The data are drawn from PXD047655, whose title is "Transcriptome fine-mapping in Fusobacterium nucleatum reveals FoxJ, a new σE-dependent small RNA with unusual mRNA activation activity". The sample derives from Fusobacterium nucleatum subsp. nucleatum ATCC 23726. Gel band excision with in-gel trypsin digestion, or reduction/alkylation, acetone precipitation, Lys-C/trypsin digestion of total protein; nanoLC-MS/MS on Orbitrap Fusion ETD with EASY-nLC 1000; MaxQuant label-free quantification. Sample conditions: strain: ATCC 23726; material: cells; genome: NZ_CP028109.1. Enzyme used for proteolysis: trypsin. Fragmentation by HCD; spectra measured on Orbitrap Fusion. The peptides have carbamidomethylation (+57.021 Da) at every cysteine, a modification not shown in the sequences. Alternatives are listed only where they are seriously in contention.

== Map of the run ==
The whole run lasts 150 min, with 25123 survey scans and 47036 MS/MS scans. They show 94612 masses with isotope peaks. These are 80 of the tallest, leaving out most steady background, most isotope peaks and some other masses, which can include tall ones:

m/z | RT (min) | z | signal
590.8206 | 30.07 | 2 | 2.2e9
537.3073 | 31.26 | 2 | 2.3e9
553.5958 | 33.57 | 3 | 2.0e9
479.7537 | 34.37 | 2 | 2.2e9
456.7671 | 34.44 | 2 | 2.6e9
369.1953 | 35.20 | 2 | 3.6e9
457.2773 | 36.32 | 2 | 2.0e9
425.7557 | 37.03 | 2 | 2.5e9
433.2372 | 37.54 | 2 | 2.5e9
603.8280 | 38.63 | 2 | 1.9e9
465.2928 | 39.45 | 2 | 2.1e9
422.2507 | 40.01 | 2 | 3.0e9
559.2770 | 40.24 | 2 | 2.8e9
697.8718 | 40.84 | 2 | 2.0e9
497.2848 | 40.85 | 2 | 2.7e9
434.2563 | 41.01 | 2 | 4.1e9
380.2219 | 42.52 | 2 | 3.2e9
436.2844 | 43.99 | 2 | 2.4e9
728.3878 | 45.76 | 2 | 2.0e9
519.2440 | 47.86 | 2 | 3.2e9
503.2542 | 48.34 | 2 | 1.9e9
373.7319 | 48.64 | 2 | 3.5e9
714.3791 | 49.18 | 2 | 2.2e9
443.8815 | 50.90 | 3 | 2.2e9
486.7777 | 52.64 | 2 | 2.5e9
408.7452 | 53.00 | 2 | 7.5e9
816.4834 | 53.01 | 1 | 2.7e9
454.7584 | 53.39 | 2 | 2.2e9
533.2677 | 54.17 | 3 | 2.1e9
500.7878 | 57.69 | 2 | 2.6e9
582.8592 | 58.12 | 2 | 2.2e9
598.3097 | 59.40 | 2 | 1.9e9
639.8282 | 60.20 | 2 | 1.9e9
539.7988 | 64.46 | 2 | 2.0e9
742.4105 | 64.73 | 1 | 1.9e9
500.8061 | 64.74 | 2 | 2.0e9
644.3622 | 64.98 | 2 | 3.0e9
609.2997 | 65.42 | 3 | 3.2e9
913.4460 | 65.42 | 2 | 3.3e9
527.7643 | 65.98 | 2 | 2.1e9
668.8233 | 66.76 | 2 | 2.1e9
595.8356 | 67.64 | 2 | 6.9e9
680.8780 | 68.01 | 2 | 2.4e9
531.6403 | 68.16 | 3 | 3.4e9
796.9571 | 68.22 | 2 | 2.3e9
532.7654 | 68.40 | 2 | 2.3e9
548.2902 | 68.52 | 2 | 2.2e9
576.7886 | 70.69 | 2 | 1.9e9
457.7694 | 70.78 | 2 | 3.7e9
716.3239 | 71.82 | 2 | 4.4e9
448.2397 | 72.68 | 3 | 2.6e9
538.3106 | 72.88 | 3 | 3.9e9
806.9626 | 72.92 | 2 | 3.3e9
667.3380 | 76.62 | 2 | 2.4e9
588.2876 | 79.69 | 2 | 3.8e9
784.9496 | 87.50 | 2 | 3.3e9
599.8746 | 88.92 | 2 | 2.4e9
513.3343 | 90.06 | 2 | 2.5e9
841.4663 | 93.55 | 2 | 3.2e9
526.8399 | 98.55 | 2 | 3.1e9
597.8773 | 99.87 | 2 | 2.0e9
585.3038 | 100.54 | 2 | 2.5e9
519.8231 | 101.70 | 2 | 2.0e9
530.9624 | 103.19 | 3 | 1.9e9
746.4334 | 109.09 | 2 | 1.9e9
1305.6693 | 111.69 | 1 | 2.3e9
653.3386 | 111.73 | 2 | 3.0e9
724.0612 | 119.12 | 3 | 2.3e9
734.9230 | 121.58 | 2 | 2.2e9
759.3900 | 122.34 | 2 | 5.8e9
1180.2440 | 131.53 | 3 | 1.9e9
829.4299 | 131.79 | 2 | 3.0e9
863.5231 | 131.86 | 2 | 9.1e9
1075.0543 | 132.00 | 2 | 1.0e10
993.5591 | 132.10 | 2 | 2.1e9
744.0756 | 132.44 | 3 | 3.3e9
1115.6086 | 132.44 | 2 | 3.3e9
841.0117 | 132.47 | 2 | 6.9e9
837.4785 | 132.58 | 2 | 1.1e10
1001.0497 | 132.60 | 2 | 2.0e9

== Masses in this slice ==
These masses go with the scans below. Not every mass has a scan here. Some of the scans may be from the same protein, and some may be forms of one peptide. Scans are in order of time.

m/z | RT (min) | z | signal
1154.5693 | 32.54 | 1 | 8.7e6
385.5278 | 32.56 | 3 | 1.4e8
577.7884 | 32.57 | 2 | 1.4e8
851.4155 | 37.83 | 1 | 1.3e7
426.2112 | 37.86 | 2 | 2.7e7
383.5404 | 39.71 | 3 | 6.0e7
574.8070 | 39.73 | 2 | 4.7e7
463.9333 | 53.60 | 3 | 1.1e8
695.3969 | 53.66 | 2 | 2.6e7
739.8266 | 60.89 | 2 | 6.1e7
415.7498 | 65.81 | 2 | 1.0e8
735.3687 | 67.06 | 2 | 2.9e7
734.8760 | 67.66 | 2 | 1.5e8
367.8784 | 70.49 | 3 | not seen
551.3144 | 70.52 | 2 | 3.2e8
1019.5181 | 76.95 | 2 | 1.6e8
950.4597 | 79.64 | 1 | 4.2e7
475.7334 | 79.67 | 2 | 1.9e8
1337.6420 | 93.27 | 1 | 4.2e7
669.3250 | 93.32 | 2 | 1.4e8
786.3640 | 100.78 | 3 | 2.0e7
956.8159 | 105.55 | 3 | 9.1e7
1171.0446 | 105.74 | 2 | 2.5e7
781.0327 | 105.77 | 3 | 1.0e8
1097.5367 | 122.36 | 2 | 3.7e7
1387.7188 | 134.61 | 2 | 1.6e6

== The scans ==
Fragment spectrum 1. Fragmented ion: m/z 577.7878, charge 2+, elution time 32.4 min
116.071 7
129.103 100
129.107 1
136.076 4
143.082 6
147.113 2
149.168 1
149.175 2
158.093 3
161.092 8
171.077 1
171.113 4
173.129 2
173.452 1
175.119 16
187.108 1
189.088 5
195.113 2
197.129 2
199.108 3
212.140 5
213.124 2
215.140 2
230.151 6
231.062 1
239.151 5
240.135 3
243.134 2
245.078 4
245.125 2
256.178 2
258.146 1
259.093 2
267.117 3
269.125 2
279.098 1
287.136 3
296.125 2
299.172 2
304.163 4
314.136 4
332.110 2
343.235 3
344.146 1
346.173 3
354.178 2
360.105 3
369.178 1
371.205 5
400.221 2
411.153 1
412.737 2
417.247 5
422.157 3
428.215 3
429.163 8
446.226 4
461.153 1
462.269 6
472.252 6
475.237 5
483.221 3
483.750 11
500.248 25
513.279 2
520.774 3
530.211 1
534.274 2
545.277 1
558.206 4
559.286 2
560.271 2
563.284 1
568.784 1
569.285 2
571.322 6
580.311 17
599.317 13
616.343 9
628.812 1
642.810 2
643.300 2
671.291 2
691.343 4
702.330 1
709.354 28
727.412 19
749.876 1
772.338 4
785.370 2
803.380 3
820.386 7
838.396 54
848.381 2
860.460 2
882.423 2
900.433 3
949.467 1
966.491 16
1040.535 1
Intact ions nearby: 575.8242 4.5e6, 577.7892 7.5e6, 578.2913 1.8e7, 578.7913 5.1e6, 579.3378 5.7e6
Match: STKEEYIER
Chance of being right: 99%
Marked peaks: Y immonium at 136.08; y1-NH3 at 158.09; a2 at 161.09; b2-H2O at 171.08; y1 at 175.12; b2 at 189.09; y2-NH3 at 287.14; b3-H2O at 299.17; y2 at 304.16; y5-H2O++ at 346.17; y3-NH3 at 400.22; y3 at 417.25; int. EEY at 422.16; b4-H2O at 428.22; b4 at 446.23; y7-NH3++ at 475.24; y7++ at 483.75; y8++ at 534.27; y4-NH3 at 563.28; p-H2O++ at 568.78; y4 at 580.31; y5-H2O at 691.34; y5 at 709.35; y6-H2O at 820.39; y6 at 838.40; y7-NH3 at 949.47; y7 at 966.49

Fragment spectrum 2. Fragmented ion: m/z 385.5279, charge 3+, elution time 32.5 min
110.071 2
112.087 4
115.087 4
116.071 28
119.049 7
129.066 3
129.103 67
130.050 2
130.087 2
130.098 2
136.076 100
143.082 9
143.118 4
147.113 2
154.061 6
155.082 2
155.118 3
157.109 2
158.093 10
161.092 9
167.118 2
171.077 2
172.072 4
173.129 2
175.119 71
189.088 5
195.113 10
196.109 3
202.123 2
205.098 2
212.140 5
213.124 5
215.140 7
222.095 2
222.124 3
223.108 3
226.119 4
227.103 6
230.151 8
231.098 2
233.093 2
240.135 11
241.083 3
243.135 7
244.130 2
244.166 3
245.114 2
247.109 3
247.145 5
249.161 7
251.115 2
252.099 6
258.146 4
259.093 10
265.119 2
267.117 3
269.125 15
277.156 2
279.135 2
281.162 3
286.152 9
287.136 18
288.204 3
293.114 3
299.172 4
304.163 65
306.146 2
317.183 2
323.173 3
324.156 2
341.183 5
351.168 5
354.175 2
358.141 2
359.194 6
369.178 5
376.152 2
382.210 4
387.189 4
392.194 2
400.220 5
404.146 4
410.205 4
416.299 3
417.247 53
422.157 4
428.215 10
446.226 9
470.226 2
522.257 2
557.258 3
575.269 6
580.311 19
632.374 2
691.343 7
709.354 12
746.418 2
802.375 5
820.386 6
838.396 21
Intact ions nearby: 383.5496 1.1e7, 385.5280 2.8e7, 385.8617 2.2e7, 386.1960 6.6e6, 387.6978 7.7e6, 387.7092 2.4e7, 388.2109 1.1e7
The same neutral mass as scan 1, at another charge and at about the same time. The peaks in common include scan 1's b2, b4, y1, y2, y3, y4, y5 and y6.
Match: STKEEYIER
Chance of being right: 99%
Marked peaks: R-NH3 immonium at 112.09; Y immonium at 136.08; y1-H2O at 157.11; y1-NH3 at 158.09; a2 at 161.09; b2-H2O at 171.08; y1 at 175.12; b2 at 189.09; int. TK-H2O at 212.14; int. IE-CO at 215.14; int. TK at 230.15; int. EE-CO at 231.10; int. KE-H2O at 240.14; int. EE-H2O at 241.08; int. IE at 243.14; int. YI-CO at 249.16; int. KE at 258.15; int. EE at 259.09; int. EY-CO at 265.12; int. YI at 277.16; b5-H2O++ at 279.14; y2-H2O at 286.15; y2-NH3 at 287.14; int. EY at 293.11; b3-H2O at 299.17; y2 at 304.16; b3 at 317.18; int. TKE-H2O at 341.18; int. TKE at 359.19; int. KEE-H2O at 369.18; int. KEE at 387.19; y3-NH3 at 400.22; int. EEY-H2O at 404.15; y3 at 417.25; int. EEY at 422.16; b4-H2O at 428.22; b4 at 446.23; b5-H2O at 557.26; b5 at 575.27; y4 at 580.31; y5-H2O at 691.34; y5 at 709.35; y6-H2O at 820.39; y6 at 838.40

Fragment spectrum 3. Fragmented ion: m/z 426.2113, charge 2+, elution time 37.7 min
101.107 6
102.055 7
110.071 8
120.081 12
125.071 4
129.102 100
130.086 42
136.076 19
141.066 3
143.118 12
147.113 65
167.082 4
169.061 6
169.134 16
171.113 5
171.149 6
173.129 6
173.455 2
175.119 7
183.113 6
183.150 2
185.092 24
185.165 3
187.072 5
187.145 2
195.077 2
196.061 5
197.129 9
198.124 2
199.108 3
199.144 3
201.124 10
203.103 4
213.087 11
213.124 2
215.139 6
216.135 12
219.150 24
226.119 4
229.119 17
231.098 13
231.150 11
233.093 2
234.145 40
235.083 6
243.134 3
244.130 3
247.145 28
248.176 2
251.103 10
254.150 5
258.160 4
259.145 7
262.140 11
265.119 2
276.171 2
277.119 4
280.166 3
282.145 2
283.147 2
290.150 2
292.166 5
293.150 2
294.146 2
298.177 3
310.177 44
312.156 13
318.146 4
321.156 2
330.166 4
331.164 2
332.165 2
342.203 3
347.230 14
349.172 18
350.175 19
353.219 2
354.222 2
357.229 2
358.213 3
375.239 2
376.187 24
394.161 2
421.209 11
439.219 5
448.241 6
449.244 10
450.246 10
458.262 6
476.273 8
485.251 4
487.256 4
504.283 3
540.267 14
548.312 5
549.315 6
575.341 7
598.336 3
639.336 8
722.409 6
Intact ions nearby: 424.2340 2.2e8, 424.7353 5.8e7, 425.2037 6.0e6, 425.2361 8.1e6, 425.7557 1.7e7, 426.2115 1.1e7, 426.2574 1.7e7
Match: DPVTEYK
Chance of being right: 99%
Marked peaks: K immonium at 101.11; E immonium at 102.06; y1-H2O at 129.10; y1-NH3 at 130.09; Y immonium at 136.08; y1 at 147.11; a2 at 185.09; b2-H2O at 195.08; b2 at 213.09; int. PVT-H2O at 280.17; y2-H2O at 292.17; y2-NH3 at 293.15; b3-H2O at 294.15; int. PVT at 298.18; y2 at 310.18; b3 at 312.16; int. VTE at 330.17; int. TEY at 394.16; y3-H2O at 421.21; y3 at 439.22; y4 at 540.27; y5 at 639.34

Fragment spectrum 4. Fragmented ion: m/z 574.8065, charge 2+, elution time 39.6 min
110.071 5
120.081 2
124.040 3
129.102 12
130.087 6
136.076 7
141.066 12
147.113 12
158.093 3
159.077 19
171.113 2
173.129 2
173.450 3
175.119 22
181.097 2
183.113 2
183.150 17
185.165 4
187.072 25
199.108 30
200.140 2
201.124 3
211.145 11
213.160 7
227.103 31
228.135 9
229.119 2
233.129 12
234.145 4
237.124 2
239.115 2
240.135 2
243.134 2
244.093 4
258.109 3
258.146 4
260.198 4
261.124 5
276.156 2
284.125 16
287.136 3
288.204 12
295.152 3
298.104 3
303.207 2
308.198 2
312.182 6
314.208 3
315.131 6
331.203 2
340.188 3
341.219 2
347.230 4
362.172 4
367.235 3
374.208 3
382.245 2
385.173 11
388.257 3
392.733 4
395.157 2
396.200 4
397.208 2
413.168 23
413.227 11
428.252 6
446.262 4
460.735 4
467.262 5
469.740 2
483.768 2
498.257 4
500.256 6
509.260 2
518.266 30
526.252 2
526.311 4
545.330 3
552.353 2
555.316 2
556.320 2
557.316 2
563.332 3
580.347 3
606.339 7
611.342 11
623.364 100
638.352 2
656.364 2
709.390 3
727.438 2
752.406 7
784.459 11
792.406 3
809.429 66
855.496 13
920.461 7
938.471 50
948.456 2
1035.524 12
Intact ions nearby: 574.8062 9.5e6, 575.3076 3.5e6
Match: LPEGEPITHR
Chance of being right: 99%
Marked peaks: H immonium at 110.07; y1-NH3 at 158.09; int. EG-CO at 159.08; y1 at 175.12; a2 at 183.15; int. EG at 187.07; int. PE-CO at 199.11; b2 at 211.15; int. PE at 227.10; int. TH at 239.12; int. PEG at 284.13; y2-NH3 at 295.15; y2 at 312.18; b3 at 340.19; y3-NH3 at 396.20; b4 at 397.21; int. PEGE at 413.17; y3 at 413.23; y8-H2O++ at 460.74; y8++ at 469.74; a5 at 498.26; y9-H2O++ at 509.26; y9++ at 518.27; b5 at 526.25; y4 at 526.31; y5-NH3 at 606.34; y5 at 623.36; y6 at 752.41; y7-NH3 at 792.41; y7 at 809.43; y8-H2O at 920.46; y8 at 938.47; y9 at 1035.52

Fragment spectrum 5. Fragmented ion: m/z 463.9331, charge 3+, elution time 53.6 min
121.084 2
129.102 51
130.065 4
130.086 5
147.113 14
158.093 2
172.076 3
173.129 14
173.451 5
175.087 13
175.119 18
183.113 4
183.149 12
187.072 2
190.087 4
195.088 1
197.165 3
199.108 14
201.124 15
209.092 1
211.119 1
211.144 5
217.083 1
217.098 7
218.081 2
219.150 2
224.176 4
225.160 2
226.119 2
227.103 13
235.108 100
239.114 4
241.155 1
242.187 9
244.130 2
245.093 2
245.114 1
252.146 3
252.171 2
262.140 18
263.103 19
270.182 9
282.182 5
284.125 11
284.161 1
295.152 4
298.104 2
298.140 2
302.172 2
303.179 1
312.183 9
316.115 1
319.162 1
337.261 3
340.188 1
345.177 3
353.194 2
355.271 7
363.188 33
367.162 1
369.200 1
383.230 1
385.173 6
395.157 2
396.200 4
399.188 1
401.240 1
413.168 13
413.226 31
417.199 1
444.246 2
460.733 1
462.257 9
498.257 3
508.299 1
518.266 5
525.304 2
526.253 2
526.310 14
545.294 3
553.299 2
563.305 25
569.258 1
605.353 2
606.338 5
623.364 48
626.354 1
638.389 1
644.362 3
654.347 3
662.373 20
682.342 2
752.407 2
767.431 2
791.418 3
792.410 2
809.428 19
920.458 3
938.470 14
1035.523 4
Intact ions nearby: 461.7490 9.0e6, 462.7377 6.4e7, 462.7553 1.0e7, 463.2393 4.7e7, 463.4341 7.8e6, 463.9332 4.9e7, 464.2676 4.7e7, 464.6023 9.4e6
Compared with scan 4, this peptide measures about 241.18 Da heavier. Recurring here: that scan's y3, y4, y5, y6, y7, y8, y9 and y9++. Shifted by that mass: scan 4's b4 to 638.39 (b6 here), b5 to 767.43 (b7 here).
Match: LKLPEGEPITHR
Chance of being right: 98%
Marked peaks: y1-NH3 at 158.09; y1 at 175.12; b2-H2O at 224.18; b2-NH3 at 225.16; b2 at 242.19; b5-H2O++ at 282.18; int. PEG at 284.13; y2-NH3 at 295.15; int. EGE-H2O at 298.10; y5-H2O++ at 303.18; int. EGE at 316.12; b3-H2O at 337.26; int. LPE at 340.19; b3 at 355.27; y3-NH3 at 396.20; int. PEGE at 413.17; y3 at 413.23; y8-H2O++ at 460.73; y4-H2O at 508.30; y9++ at 518.27; y4 at 526.31; y5-H2O at 605.35; y5-NH3 at 606.34; y5 at 623.36; b6 at 638.39; y6 at 752.41; b7 at 767.43; y7-H2O at 791.42; y7 at 809.43; y8-H2O at 920.46; y8 at 938.47; y9 at 1035.52

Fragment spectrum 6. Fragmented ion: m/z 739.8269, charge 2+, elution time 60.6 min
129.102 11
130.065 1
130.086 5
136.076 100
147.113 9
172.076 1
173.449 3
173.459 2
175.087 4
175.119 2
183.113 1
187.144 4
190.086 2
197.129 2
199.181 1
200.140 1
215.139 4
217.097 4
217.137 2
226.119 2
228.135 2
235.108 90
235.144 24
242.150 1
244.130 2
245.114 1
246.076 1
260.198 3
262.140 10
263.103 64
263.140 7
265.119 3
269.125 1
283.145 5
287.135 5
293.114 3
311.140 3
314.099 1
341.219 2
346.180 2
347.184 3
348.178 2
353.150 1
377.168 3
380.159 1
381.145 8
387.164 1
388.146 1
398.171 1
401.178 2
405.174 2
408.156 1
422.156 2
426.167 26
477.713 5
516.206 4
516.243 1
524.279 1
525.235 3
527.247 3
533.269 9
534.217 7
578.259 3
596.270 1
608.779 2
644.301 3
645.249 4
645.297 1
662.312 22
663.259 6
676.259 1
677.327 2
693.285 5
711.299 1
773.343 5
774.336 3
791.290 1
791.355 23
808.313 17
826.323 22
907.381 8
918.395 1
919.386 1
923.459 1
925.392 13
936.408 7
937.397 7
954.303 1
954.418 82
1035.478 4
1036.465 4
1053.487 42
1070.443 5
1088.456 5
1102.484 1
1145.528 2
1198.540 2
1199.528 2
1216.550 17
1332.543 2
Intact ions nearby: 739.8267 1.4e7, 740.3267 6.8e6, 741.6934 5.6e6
Match: DFYVYEERDDK
Chance of being right: 99%
Marked peaks: y1-H2O at 129.10; y1-NH3 at 130.09; Y immonium at 136.08; y1 at 147.11; a2 at 235.11; int. YV-CO at 235.14; y2-H2O at 244.13; y2-NH3 at 245.11; y2 at 262.14; b2 at 263.10; int. YV at 263.14; int. YE-CO at 265.12; int. FY-CO at 283.15; int. YE at 293.11; int. FY at 311.14; y3 at 377.17; int. RDD at 387.16; a3 at 398.17; int. ERD at 401.18; b3-H2O at 408.16; int. YEE at 422.16; b3 at 426.17; y7++ at 477.71; int. ERDD at 516.21; y4-NH3 at 516.24; b4 at 525.24; y8++ at 527.25; y4 at 533.27; int. YEER at 578.26; y9++ at 608.78; y5-H2O at 644.30; y5 at 662.31; y6-H2O at 773.34; y6 at 791.36; y7-H2O at 936.41; y7-NH3 at 937.40; y7 at 954.42; y8-H2O at 1035.48; y8-NH3 at 1036.47; y8 at 1053.49; b8 at 1102.48; y9-H2O at 1198.54; y9-NH3 at 1199.53; y9 at 1216.55; b10 at 1332.54

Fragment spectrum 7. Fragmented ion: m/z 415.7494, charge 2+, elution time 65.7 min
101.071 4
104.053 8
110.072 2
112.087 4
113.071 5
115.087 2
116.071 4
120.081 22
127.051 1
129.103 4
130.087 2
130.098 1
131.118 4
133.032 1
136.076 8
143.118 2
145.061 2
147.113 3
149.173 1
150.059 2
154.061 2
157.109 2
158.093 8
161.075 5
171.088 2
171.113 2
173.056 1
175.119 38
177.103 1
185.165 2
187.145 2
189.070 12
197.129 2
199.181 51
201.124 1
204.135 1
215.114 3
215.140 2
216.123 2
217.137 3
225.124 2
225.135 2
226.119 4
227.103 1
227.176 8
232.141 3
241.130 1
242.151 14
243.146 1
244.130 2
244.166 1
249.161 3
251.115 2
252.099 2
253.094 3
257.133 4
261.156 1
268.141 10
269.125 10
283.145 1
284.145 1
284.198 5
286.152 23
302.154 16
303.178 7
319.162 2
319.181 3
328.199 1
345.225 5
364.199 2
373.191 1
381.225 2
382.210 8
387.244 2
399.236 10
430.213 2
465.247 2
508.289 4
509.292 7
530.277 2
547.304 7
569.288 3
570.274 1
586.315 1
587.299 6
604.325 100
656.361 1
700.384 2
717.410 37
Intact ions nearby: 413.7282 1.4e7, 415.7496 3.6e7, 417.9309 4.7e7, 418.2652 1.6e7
Match: ILGMLQR
Chance of being right: 80%
Marked peaks: Q immonium at 101.07; M immonium at 104.05; R-NH3 immonium at 112.09; int. LG-CO at 143.12; y1-H2O at 157.11; y1-NH3 at 158.09; int. GM-CO at 161.08; int. LG at 171.11; y1 at 175.12; int. GM at 189.07; a2 at 199.18; b2 at 227.18; int. LQ at 242.15; b3 at 284.20; y2-NH3 at 286.15; int. LGM at 302.15; y2 at 303.18; int. MLQ at 373.19; y3-NH3 at 399.24; int. GMLQ at 430.21; y4-NH3 at 530.28; y4 at 547.30; y5-NH3 at 587.30; y5 at 604.33; y6-NH3 at 700.38; y6 at 717.41

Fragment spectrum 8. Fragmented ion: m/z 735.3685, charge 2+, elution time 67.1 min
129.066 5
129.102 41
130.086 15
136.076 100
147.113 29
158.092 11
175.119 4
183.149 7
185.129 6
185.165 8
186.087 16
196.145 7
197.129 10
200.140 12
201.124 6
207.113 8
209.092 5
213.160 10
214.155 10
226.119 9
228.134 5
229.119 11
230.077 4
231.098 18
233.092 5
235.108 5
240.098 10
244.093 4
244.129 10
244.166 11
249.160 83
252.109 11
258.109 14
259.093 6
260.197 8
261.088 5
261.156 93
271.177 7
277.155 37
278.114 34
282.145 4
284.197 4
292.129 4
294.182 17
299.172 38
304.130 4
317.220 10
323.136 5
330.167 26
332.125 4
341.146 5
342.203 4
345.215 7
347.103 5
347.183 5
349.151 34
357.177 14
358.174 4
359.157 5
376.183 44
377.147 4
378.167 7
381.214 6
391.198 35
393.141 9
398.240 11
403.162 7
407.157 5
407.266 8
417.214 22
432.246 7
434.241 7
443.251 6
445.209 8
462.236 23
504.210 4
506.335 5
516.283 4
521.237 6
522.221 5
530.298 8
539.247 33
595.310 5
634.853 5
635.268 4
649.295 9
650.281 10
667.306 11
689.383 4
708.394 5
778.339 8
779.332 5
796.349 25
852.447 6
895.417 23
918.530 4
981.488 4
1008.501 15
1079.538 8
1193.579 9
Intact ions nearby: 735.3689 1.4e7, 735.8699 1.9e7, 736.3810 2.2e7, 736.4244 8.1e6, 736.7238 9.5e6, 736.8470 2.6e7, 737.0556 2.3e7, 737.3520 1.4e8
Match: IYNALVEQYN[Deamidated]NK
Chance of being right: 95%
Marked peaks: y1-H2O at 129.10; y1-NH3 at 130.09; Y immonium at 136.08; y1 at 147.11; int. NA-CO at 158.09; int. AL at 185.13; int. LV-CO at 185.17; int. NA at 186.09; int. VE-CO at 201.12; int. LV at 213.16; int. VE at 229.12; int. N[Deamidated]N at 230.08; int. EQ-H2O at 240.10; y2-NH3 at 244.13; a2 at 249.16; int. EQ at 258.11; y2 at 261.16; b2 at 277.16; int. YN at 278.11; int. ALV at 284.20; int. QY at 292.13; int. NAL at 299.17; int. LVE at 342.20; int. YNA at 349.15; int. VEQ at 357.18; y3-H2O at 358.17; y3-NH3 at 359.16; y3 at 376.18; b3 at 391.20; int. YN[Deamidated]N at 393.14; int. NALV at 398.24; int. QYN[Deamidated] at 407.16; a4 at 434.24; b4-NH3 at 445.21; b4 at 462.24; y4-H2O at 521.24; y4-NH3 at 522.22; y4 at 539.25; y5-NH3 at 650.28; y5 at 667.31; y6-H2O at 778.34; y6 at 796.35; y7 at 895.42; y8 at 1008.50; y9 at 1079.54; y10 at 1193.58

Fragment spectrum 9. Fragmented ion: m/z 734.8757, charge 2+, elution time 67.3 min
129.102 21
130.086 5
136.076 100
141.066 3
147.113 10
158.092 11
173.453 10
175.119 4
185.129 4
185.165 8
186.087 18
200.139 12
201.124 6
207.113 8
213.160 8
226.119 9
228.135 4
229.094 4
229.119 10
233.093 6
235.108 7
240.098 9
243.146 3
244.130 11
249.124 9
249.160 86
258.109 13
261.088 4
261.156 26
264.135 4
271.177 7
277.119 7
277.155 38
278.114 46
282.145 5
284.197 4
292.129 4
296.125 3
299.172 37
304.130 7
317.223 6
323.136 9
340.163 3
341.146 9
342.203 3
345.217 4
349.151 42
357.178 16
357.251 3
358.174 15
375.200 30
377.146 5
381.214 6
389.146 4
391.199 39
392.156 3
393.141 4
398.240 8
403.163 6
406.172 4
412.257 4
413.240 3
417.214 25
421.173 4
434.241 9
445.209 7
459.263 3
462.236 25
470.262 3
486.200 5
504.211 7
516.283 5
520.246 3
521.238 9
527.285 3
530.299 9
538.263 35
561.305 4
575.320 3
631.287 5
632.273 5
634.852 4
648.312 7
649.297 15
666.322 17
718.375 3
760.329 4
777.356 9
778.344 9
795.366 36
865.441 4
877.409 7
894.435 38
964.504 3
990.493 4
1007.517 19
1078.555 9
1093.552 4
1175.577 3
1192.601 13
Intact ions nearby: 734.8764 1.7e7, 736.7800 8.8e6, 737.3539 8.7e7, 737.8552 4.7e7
Against scan 8, this peptide measures about 0.99 Da lighter. Shared peaks include scan 8's b2, b3, b4, y1 and y2. Moved by the same mass: scan 8's y3 to 375.20, y4 to 538.26, y5 to 666.32, y6 to 795.37, y7 to 894.44.
Match: IYNALVEQYNNK
Chance of being right: 99%
Marked peaks: y1-H2O at 129.10; y1-NH3 at 130.09; Y immonium at 136.08; y1 at 147.11; int. NA-CO at 158.09; int. AL at 185.13; int. LV-CO at 185.17; int. NA at 186.09; int. VE-CO at 201.12; int. LV at 213.16; int. NN at 229.09; int. VE at 229.12; int. EQ-H2O at 240.10; y2-H2O at 243.15; y2-NH3 at 244.13; a2 at 249.16; int. EQ at 258.11; y2 at 261.16; int. QY-CO at 264.14; b2 at 277.16; int. YN at 278.11; int. ALV at 284.20; int. QY at 292.13; int. NAL at 299.17; int. LVE at 342.20; int. YNA at 349.15; int. VEQ at 357.18; y3-NH3 at 358.17; y3 at 375.20; b3 at 391.20; int. YNN at 392.16; int. NALV at 398.24; int. EQY-H2O at 403.16; int. QYN at 406.17; int. ALVE at 413.24; int. EQY at 421.17; a4 at 434.24; b4-NH3 at 445.21; b4 at 462.24; int. LVEQ at 470.26; y4-NH3 at 521.24; y4 at 538.26; b5 at 575.32; y5-NH3 at 649.30; y5 at 666.32; y6-H2O at 777.36; y6-NH3 at 778.34; y6 at 795.37; y7-NH3 at 877.41; y7 at 894.44; y8-NH3 at 990.49; y8 at 1007.52; y9 at 1078.56; y10-NH3 at 1175.58; y10 at 1192.60

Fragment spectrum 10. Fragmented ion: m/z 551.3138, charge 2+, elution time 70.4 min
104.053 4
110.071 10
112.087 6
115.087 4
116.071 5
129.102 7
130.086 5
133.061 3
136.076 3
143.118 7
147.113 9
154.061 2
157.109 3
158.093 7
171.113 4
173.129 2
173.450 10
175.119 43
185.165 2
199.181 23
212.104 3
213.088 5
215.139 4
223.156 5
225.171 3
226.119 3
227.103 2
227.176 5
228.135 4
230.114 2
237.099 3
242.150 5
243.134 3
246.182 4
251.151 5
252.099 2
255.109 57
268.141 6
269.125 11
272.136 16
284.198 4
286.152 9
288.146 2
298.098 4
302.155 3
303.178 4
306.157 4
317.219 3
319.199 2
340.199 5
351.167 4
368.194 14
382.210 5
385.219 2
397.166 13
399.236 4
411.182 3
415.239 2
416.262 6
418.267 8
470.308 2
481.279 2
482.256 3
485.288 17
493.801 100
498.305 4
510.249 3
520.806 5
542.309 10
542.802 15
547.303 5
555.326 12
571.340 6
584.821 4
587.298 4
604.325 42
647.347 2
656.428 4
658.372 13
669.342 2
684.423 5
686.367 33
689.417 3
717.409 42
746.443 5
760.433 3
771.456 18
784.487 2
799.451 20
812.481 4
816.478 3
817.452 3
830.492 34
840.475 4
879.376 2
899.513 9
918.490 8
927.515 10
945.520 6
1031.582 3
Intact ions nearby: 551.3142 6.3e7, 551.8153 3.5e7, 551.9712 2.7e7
Match: DRILGMLQR
Chance of being right: 99%
Marked peaks: M immonium at 104.05; R-NH3 immonium at 112.09; int. LG-CO at 143.12; y1-H2O at 157.11; y1-NH3 at 158.09; int. LG at 171.11; y1 at 175.12; int. IL-CO at 199.18; int. IL at 227.18; int. LQ at 242.15; b2-NH3 at 255.11; b2 at 272.14; int. ILG at 284.20; y2-NH3 at 286.15; int. LGM at 302.16; y2 at 303.18; b3-NH3 at 368.19; b3 at 385.22; y3-NH3 at 399.24; int. ILGM at 415.24; y3 at 416.26; a4 at 470.31; b4-NH3 at 481.28; y8-NH3++ at 485.29; y8++ at 493.80; b4 at 498.31; p-H2O++ at 542.31; p-NH3++ at 542.80; y4 at 547.30; b5 at 555.33; y5-NH3 at 587.30; y5 at 604.33; a6 at 658.37; b6-NH3 at 669.34; b6 at 686.37; y6 at 717.41; a7 at 771.46; b7 at 799.45; y7 at 830.49; a8 at 899.51; b8 at 927.52

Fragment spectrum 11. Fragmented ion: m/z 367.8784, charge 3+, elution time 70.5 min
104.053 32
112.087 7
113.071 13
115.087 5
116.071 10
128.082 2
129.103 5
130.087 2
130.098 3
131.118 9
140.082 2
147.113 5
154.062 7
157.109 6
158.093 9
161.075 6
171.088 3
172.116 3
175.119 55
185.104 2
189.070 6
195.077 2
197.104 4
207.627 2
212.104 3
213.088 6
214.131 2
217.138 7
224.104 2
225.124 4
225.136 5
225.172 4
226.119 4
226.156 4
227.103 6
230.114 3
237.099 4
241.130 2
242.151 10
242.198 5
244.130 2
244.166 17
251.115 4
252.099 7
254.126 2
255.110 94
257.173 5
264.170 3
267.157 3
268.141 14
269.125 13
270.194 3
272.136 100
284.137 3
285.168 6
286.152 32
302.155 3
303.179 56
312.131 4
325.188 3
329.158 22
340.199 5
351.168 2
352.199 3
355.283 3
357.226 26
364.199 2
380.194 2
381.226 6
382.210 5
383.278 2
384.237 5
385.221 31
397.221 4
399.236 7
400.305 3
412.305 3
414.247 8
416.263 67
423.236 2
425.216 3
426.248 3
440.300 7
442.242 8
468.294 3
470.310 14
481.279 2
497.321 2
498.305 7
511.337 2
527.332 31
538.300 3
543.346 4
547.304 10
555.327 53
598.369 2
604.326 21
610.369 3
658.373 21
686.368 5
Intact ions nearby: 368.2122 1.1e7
Same neutral mass as scan 10, in a different charge state and at about the same time. Recurring here: that scan's b4, b5, b6, y1, y2, y3, y4 and y5.
Match: DRILGMLQR
Chance of being right: 99%
Marked peaks: M immonium at 104.05; R-NH3 immonium at 112.09; y1-H2O at 157.11; y1-NH3 at 158.09; int. GM-CO at 161.08; y1 at 175.12; int. GM at 189.07; int. LQ at 242.15; int. RI-CO at 242.20; b2-H2O at 254.13; b2-NH3 at 255.11; int. RI at 270.19; b2 at 272.14; y2-H2O at 285.17; y2-NH3 at 286.15; int. LGM at 302.16; y2 at 303.18; a3 at 357.23; int. RIL at 383.28; b3 at 385.22; y3-NH3 at 399.24; y3 at 416.26; int. RILG at 440.30; a4 at 470.31; b4-NH3 at 481.28; b4 at 498.31; a5 at 527.33; b5-NH3 at 538.30; y4 at 547.30; b5 at 555.33; y5 at 604.33; a6 at 658.37; b6 at 686.37

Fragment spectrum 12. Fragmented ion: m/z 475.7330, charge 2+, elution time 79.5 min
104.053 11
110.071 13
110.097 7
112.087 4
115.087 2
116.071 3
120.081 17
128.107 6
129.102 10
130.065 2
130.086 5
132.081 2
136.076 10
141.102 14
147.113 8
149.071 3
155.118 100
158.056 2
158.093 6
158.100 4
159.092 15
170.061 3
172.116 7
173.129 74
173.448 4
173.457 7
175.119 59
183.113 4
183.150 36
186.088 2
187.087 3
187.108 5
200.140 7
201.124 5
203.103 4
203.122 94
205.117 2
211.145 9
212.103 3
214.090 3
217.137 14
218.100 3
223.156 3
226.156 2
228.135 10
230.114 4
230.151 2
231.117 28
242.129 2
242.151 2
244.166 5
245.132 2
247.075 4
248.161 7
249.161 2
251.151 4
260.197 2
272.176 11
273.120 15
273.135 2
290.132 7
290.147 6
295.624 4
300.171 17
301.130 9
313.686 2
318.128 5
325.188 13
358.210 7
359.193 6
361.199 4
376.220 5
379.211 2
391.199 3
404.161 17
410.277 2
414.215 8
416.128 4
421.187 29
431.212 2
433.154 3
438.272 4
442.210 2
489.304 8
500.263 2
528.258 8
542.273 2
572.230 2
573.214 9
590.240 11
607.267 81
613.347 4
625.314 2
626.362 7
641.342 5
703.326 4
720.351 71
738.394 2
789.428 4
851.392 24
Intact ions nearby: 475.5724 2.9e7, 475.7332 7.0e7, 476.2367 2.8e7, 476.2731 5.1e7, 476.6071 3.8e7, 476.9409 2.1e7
Match: VMIWMDR
Chance of being right: 99%
Marked peaks: M immonium at 104.05; R-NH3 immonium at 112.09; y1-NH3 at 158.09; W immonium at 159.09; y1 at 175.12; a2 at 203.12; int. MI-CO at 217.14; b2 at 231.12; int. MI at 245.13; int. MD at 247.08; int. IW-CO at 272.18; y2-NH3 at 273.12; int. WM-CO at 290.13; y2 at 290.15; y4-NH3++ at 295.62; int. IW at 300.17; int. WM at 318.13; y3-NH3 at 404.16; y3 at 421.19; int. MIW at 431.21; int. WMD at 433.15; y4-NH3 at 590.24; y4 at 607.27; y5-NH3 at 703.33; y5 at 720.35; y6 at 851.39
Likely interfering peptide: SLPINLYHIQTK, 3+, precursor 476.27. Ions: y1 at 147.11; b2 at 201.12; y2 at 248.16; y3 at 376.22; y4 at 489.30; y5 at 626.36; y6 at 789.43

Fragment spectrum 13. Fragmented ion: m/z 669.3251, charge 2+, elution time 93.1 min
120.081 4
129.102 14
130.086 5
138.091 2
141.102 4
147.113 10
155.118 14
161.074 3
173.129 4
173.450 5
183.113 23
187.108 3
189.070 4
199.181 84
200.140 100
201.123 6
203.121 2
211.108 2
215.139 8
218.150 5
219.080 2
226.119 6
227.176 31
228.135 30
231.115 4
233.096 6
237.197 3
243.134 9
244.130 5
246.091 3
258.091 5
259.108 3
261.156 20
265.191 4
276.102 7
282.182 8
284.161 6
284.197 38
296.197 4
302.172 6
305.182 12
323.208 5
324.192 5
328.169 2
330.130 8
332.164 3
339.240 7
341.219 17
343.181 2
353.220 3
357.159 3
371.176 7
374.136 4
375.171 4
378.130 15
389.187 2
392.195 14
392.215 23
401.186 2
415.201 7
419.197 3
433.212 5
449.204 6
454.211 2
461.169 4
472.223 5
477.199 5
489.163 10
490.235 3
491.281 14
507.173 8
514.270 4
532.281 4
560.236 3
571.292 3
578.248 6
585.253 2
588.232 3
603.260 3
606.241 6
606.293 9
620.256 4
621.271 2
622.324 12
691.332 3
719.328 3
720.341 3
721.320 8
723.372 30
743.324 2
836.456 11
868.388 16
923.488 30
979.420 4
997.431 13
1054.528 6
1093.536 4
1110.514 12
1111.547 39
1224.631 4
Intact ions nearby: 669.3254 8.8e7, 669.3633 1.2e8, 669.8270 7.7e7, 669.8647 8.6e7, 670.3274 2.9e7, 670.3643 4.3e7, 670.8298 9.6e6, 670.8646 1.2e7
Match: NLLEFDDVMNK
Chance of being right: 99%
Marked peaks: F immonium at 120.08; y1-H2O at 129.10; y1-NH3 at 130.09; y1 at 147.11; a2 at 200.14; b2-NH3 at 211.11; b2 at 228.14; y2-NH3 at 244.13; y2 at 261.16; b3-H2O at 323.21; b3-NH3 at 324.19; int. DDV at 330.13; b3 at 341.22; y3-NH3 at 375.17; int. FDD at 378.13; y3 at 392.20; int. DDVM at 461.17; int. FDDV at 477.20; int. EFDD at 507.17; y5 at 606.29; y6 at 721.32; y7 at 868.39; y8-H2O at 979.42; y8 at 997.43; y9 at 1110.51
Likely interfering peptide: LLGMSITMVSSAK, 2+, precursor 669.36. Ions: y2 at 218.15; b2 at 227.18; b3 at 284.20; y3 at 305.18; y4 at 392.22; y5 at 491.28; y6 at 622.32; y7 at 723.37; y8 at 836.46; y9 at 923.49; y10 at 1054.53; y11 at 1111.55; y12 at 1224.63

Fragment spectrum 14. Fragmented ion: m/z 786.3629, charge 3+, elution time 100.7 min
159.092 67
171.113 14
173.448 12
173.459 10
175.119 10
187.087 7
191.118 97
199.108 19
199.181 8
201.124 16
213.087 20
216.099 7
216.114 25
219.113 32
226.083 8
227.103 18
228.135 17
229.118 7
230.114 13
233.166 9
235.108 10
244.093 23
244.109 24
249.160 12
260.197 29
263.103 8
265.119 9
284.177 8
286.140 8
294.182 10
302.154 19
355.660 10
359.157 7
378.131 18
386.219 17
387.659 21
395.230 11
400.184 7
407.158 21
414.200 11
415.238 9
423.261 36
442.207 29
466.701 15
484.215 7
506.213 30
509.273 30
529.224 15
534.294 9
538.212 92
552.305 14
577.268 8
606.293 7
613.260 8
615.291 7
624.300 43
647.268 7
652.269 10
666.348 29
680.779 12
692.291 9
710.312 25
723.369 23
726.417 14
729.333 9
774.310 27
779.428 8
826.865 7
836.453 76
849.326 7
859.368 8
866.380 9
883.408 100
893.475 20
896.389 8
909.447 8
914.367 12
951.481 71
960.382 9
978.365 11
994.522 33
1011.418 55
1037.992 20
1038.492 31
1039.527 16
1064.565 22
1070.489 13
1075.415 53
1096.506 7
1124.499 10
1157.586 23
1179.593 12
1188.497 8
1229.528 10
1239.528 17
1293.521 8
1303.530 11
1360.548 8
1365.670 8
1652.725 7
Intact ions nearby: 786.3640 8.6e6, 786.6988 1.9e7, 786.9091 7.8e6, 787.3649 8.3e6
Match: FAPEM[Oxidation]REDWDIDGLNEYLK
Chance of being right: 99%
Marked peaks: W immonium at 159.09; a2 at 191.12; b2 at 219.11; y2 at 260.20; int. IDG at 286.14; int. DGLN at 400.18; int. NEY at 407.16; int. GLNE at 414.20; y3 at 423.26; y4-H2O at 534.29; y4 at 552.31; b10++ at 647.27; y5 at 666.35; int. PEM[Oxidation]RED at 774.31; y6 at 779.43; y7 at 836.45; y8 at 951.48; y9 at 1064.57; y18-H2O++ at 1096.51; y10 at 1179.59; b10-CH4SO at 1229.53; b10 at 1293.52; y11 at 1365.67
Likely interfering peptide: IGMILTQEFDDPDPGNNYYR, 3+, precursor 786.70. Ions: b2 at 171.11; y1 at 175.12; b3 at 302.15; b4 at 415.24; y4 at 615.29; y5 at 729.33; y7 at 883.41

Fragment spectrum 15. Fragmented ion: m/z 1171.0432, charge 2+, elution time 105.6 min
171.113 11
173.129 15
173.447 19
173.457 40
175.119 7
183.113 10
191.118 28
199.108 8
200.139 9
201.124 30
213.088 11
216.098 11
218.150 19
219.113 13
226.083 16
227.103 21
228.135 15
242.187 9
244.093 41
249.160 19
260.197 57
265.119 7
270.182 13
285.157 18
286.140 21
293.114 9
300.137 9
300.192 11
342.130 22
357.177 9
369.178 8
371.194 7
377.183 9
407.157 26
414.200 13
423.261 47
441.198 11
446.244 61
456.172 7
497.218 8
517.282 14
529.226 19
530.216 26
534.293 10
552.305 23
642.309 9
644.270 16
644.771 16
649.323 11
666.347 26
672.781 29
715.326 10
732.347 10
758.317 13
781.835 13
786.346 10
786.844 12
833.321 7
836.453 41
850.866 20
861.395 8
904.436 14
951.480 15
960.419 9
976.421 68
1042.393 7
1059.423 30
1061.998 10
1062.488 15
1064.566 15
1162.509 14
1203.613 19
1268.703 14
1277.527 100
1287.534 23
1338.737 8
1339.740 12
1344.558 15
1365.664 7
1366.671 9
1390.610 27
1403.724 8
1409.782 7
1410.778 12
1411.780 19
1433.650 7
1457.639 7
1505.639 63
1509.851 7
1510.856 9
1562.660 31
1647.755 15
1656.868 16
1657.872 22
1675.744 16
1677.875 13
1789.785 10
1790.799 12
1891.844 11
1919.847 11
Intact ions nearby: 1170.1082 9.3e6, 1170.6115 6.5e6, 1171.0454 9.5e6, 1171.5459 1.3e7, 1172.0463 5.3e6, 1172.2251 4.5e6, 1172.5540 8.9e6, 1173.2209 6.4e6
Relative to scan 14, the neutral mass is about 16.00 Da lighter. Recurring here: scan 14's y2, y3, y4, y5, y7, y8, y9 and y11. Moved by the same mass: that scan's b10 to 1277.53.
Match: FAPEMREDWDIDGLNEYLK
Chance of being right: 99%
Marked peaks: a2 at 191.12; b2 at 219.11; y2-H2O at 242.19; y2 at 260.20; int. GLN at 285.16; int. IDG at 286.14; int. LNE at 357.18; int. NEY at 407.16; int. GLNE at 414.20; y3 at 423.26; y4-H2O at 534.29; y4 at 552.31; y5-NH3 at 649.32; y5 at 666.35; b6-NH3 at 715.33; b6 at 732.35; int. PEMRED at 758.32; b13++ at 781.84; y7 at 836.45; b7 at 861.40; y8 at 951.48; b8 at 976.42; y17++ at 1062.00; y9 at 1064.57; b9 at 1162.51; b10 at 1277.53; y11 at 1365.66; y11 M+1 at 1366.67; b11 at 1390.61; b12 at 1505.64; b13 at 1562.66; a14 at 1647.76; b14 at 1675.74; b15 at 1789.79; b15 M+1 at 1790.80
Likely interfering peptide: GVLIATEPGVTVPYALNNLQDR, 2+, precursor 1170.63. Ions: y1 at 175.12; b3 at 270.18; y10 at 1203.61; y12 at 1403.72; y15 at 1656.87

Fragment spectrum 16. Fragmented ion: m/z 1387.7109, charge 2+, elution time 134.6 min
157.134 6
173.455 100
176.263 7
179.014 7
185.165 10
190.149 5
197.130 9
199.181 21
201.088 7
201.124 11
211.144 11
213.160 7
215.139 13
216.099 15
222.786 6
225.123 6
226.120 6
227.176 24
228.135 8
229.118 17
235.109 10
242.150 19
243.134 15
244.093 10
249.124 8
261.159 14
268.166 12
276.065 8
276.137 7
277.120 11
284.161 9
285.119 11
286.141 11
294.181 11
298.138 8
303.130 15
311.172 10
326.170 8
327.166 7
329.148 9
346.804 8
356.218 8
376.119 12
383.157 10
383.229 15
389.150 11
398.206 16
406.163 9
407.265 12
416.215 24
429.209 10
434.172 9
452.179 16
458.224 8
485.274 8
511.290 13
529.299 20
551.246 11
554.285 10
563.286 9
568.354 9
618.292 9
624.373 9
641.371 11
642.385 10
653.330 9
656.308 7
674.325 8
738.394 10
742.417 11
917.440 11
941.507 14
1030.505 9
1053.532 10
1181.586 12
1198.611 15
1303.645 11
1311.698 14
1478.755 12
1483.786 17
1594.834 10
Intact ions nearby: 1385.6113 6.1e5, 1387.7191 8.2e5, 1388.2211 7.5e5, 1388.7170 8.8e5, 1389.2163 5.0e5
Match: LISSQIFEEMIATIQEQATSFLFK
Chance of being right: 90%
Marked peaks: a2 at 199.18; b2 at 227.18; int. SSQ-H2O at 285.12; y2 at 294.18; int. SSQ at 303.13; int. EQA at 329.15; b4-H2O at 383.23; int. FEE at 406.16; y3 at 407.27; int. ISSQ at 416.22; b5-H2O at 511.29; b5 at 529.30; b6-H2O at 624.37; y5 at 641.37; b6 at 642.39; y6 at 742.42; y8 at 941.51; b9-NH3 at 1030.51; y9-NH3 at 1053.53; y10-NH3 at 1181.59; y10 at 1198.61; y11 at 1311.70; y13 at 1483.79

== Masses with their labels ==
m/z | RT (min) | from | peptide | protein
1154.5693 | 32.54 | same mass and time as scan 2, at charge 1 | STKEEYIER | secA
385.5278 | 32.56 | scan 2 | STKEEYIER | secA
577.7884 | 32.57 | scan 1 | STKEEYIER | secA
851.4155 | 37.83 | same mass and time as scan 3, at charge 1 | DPVTEYK | secA
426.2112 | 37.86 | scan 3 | DPVTEYK | secA
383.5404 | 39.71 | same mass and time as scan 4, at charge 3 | LPEGEPITHR | secA
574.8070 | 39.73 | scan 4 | LPEGEPITHR | secA
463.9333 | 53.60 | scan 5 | LKLPEGEPITHR | secA
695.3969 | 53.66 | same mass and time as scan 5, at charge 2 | LKLPEGEPITHR | secA
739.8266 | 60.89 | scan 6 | DFYVYEERDDK | secA
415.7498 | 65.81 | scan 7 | ILGMLQR (uncertain) | secA, if the peptide is right
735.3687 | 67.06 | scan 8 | IYNALVEQYN[Deamidated]NK | secA
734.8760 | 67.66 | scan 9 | IYNALVEQYNNK | secA
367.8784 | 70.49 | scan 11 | DRILGMLQR | secA
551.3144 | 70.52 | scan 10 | DRILGMLQR | secA
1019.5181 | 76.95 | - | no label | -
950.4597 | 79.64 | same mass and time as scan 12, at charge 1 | VMIWMDR | secA
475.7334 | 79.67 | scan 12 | VMIWMDR | secA
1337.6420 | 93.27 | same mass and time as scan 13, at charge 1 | NLLEFDDVMNK | secA
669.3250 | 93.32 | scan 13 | NLLEFDDVMNK | secA
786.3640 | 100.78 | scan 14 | FAPEM[Oxidation]REDWDIDGLNEYLK | secA
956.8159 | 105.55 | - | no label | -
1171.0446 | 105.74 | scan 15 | FAPEMREDWDIDGLNEYLK | secA
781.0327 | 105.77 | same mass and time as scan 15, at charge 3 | FAPEMREDWDIDGLNEYLK | secA
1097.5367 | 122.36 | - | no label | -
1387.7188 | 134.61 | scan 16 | LISSQIFEEMIATIQEQATSFLFK | secA

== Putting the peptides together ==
- Scans 1, 2, 3, 4, 5, 6, 8, 9, 10, 11, 12, 13, 14, 15 and 16: 11 peptides of Protein translocase subunit SecA (secA, Q8RI93). These scans cover residues 613-631, 654-664, 684-692, 702-731, 736-756 and 804-834 of its 869 residues. Scan 7 may belong here too.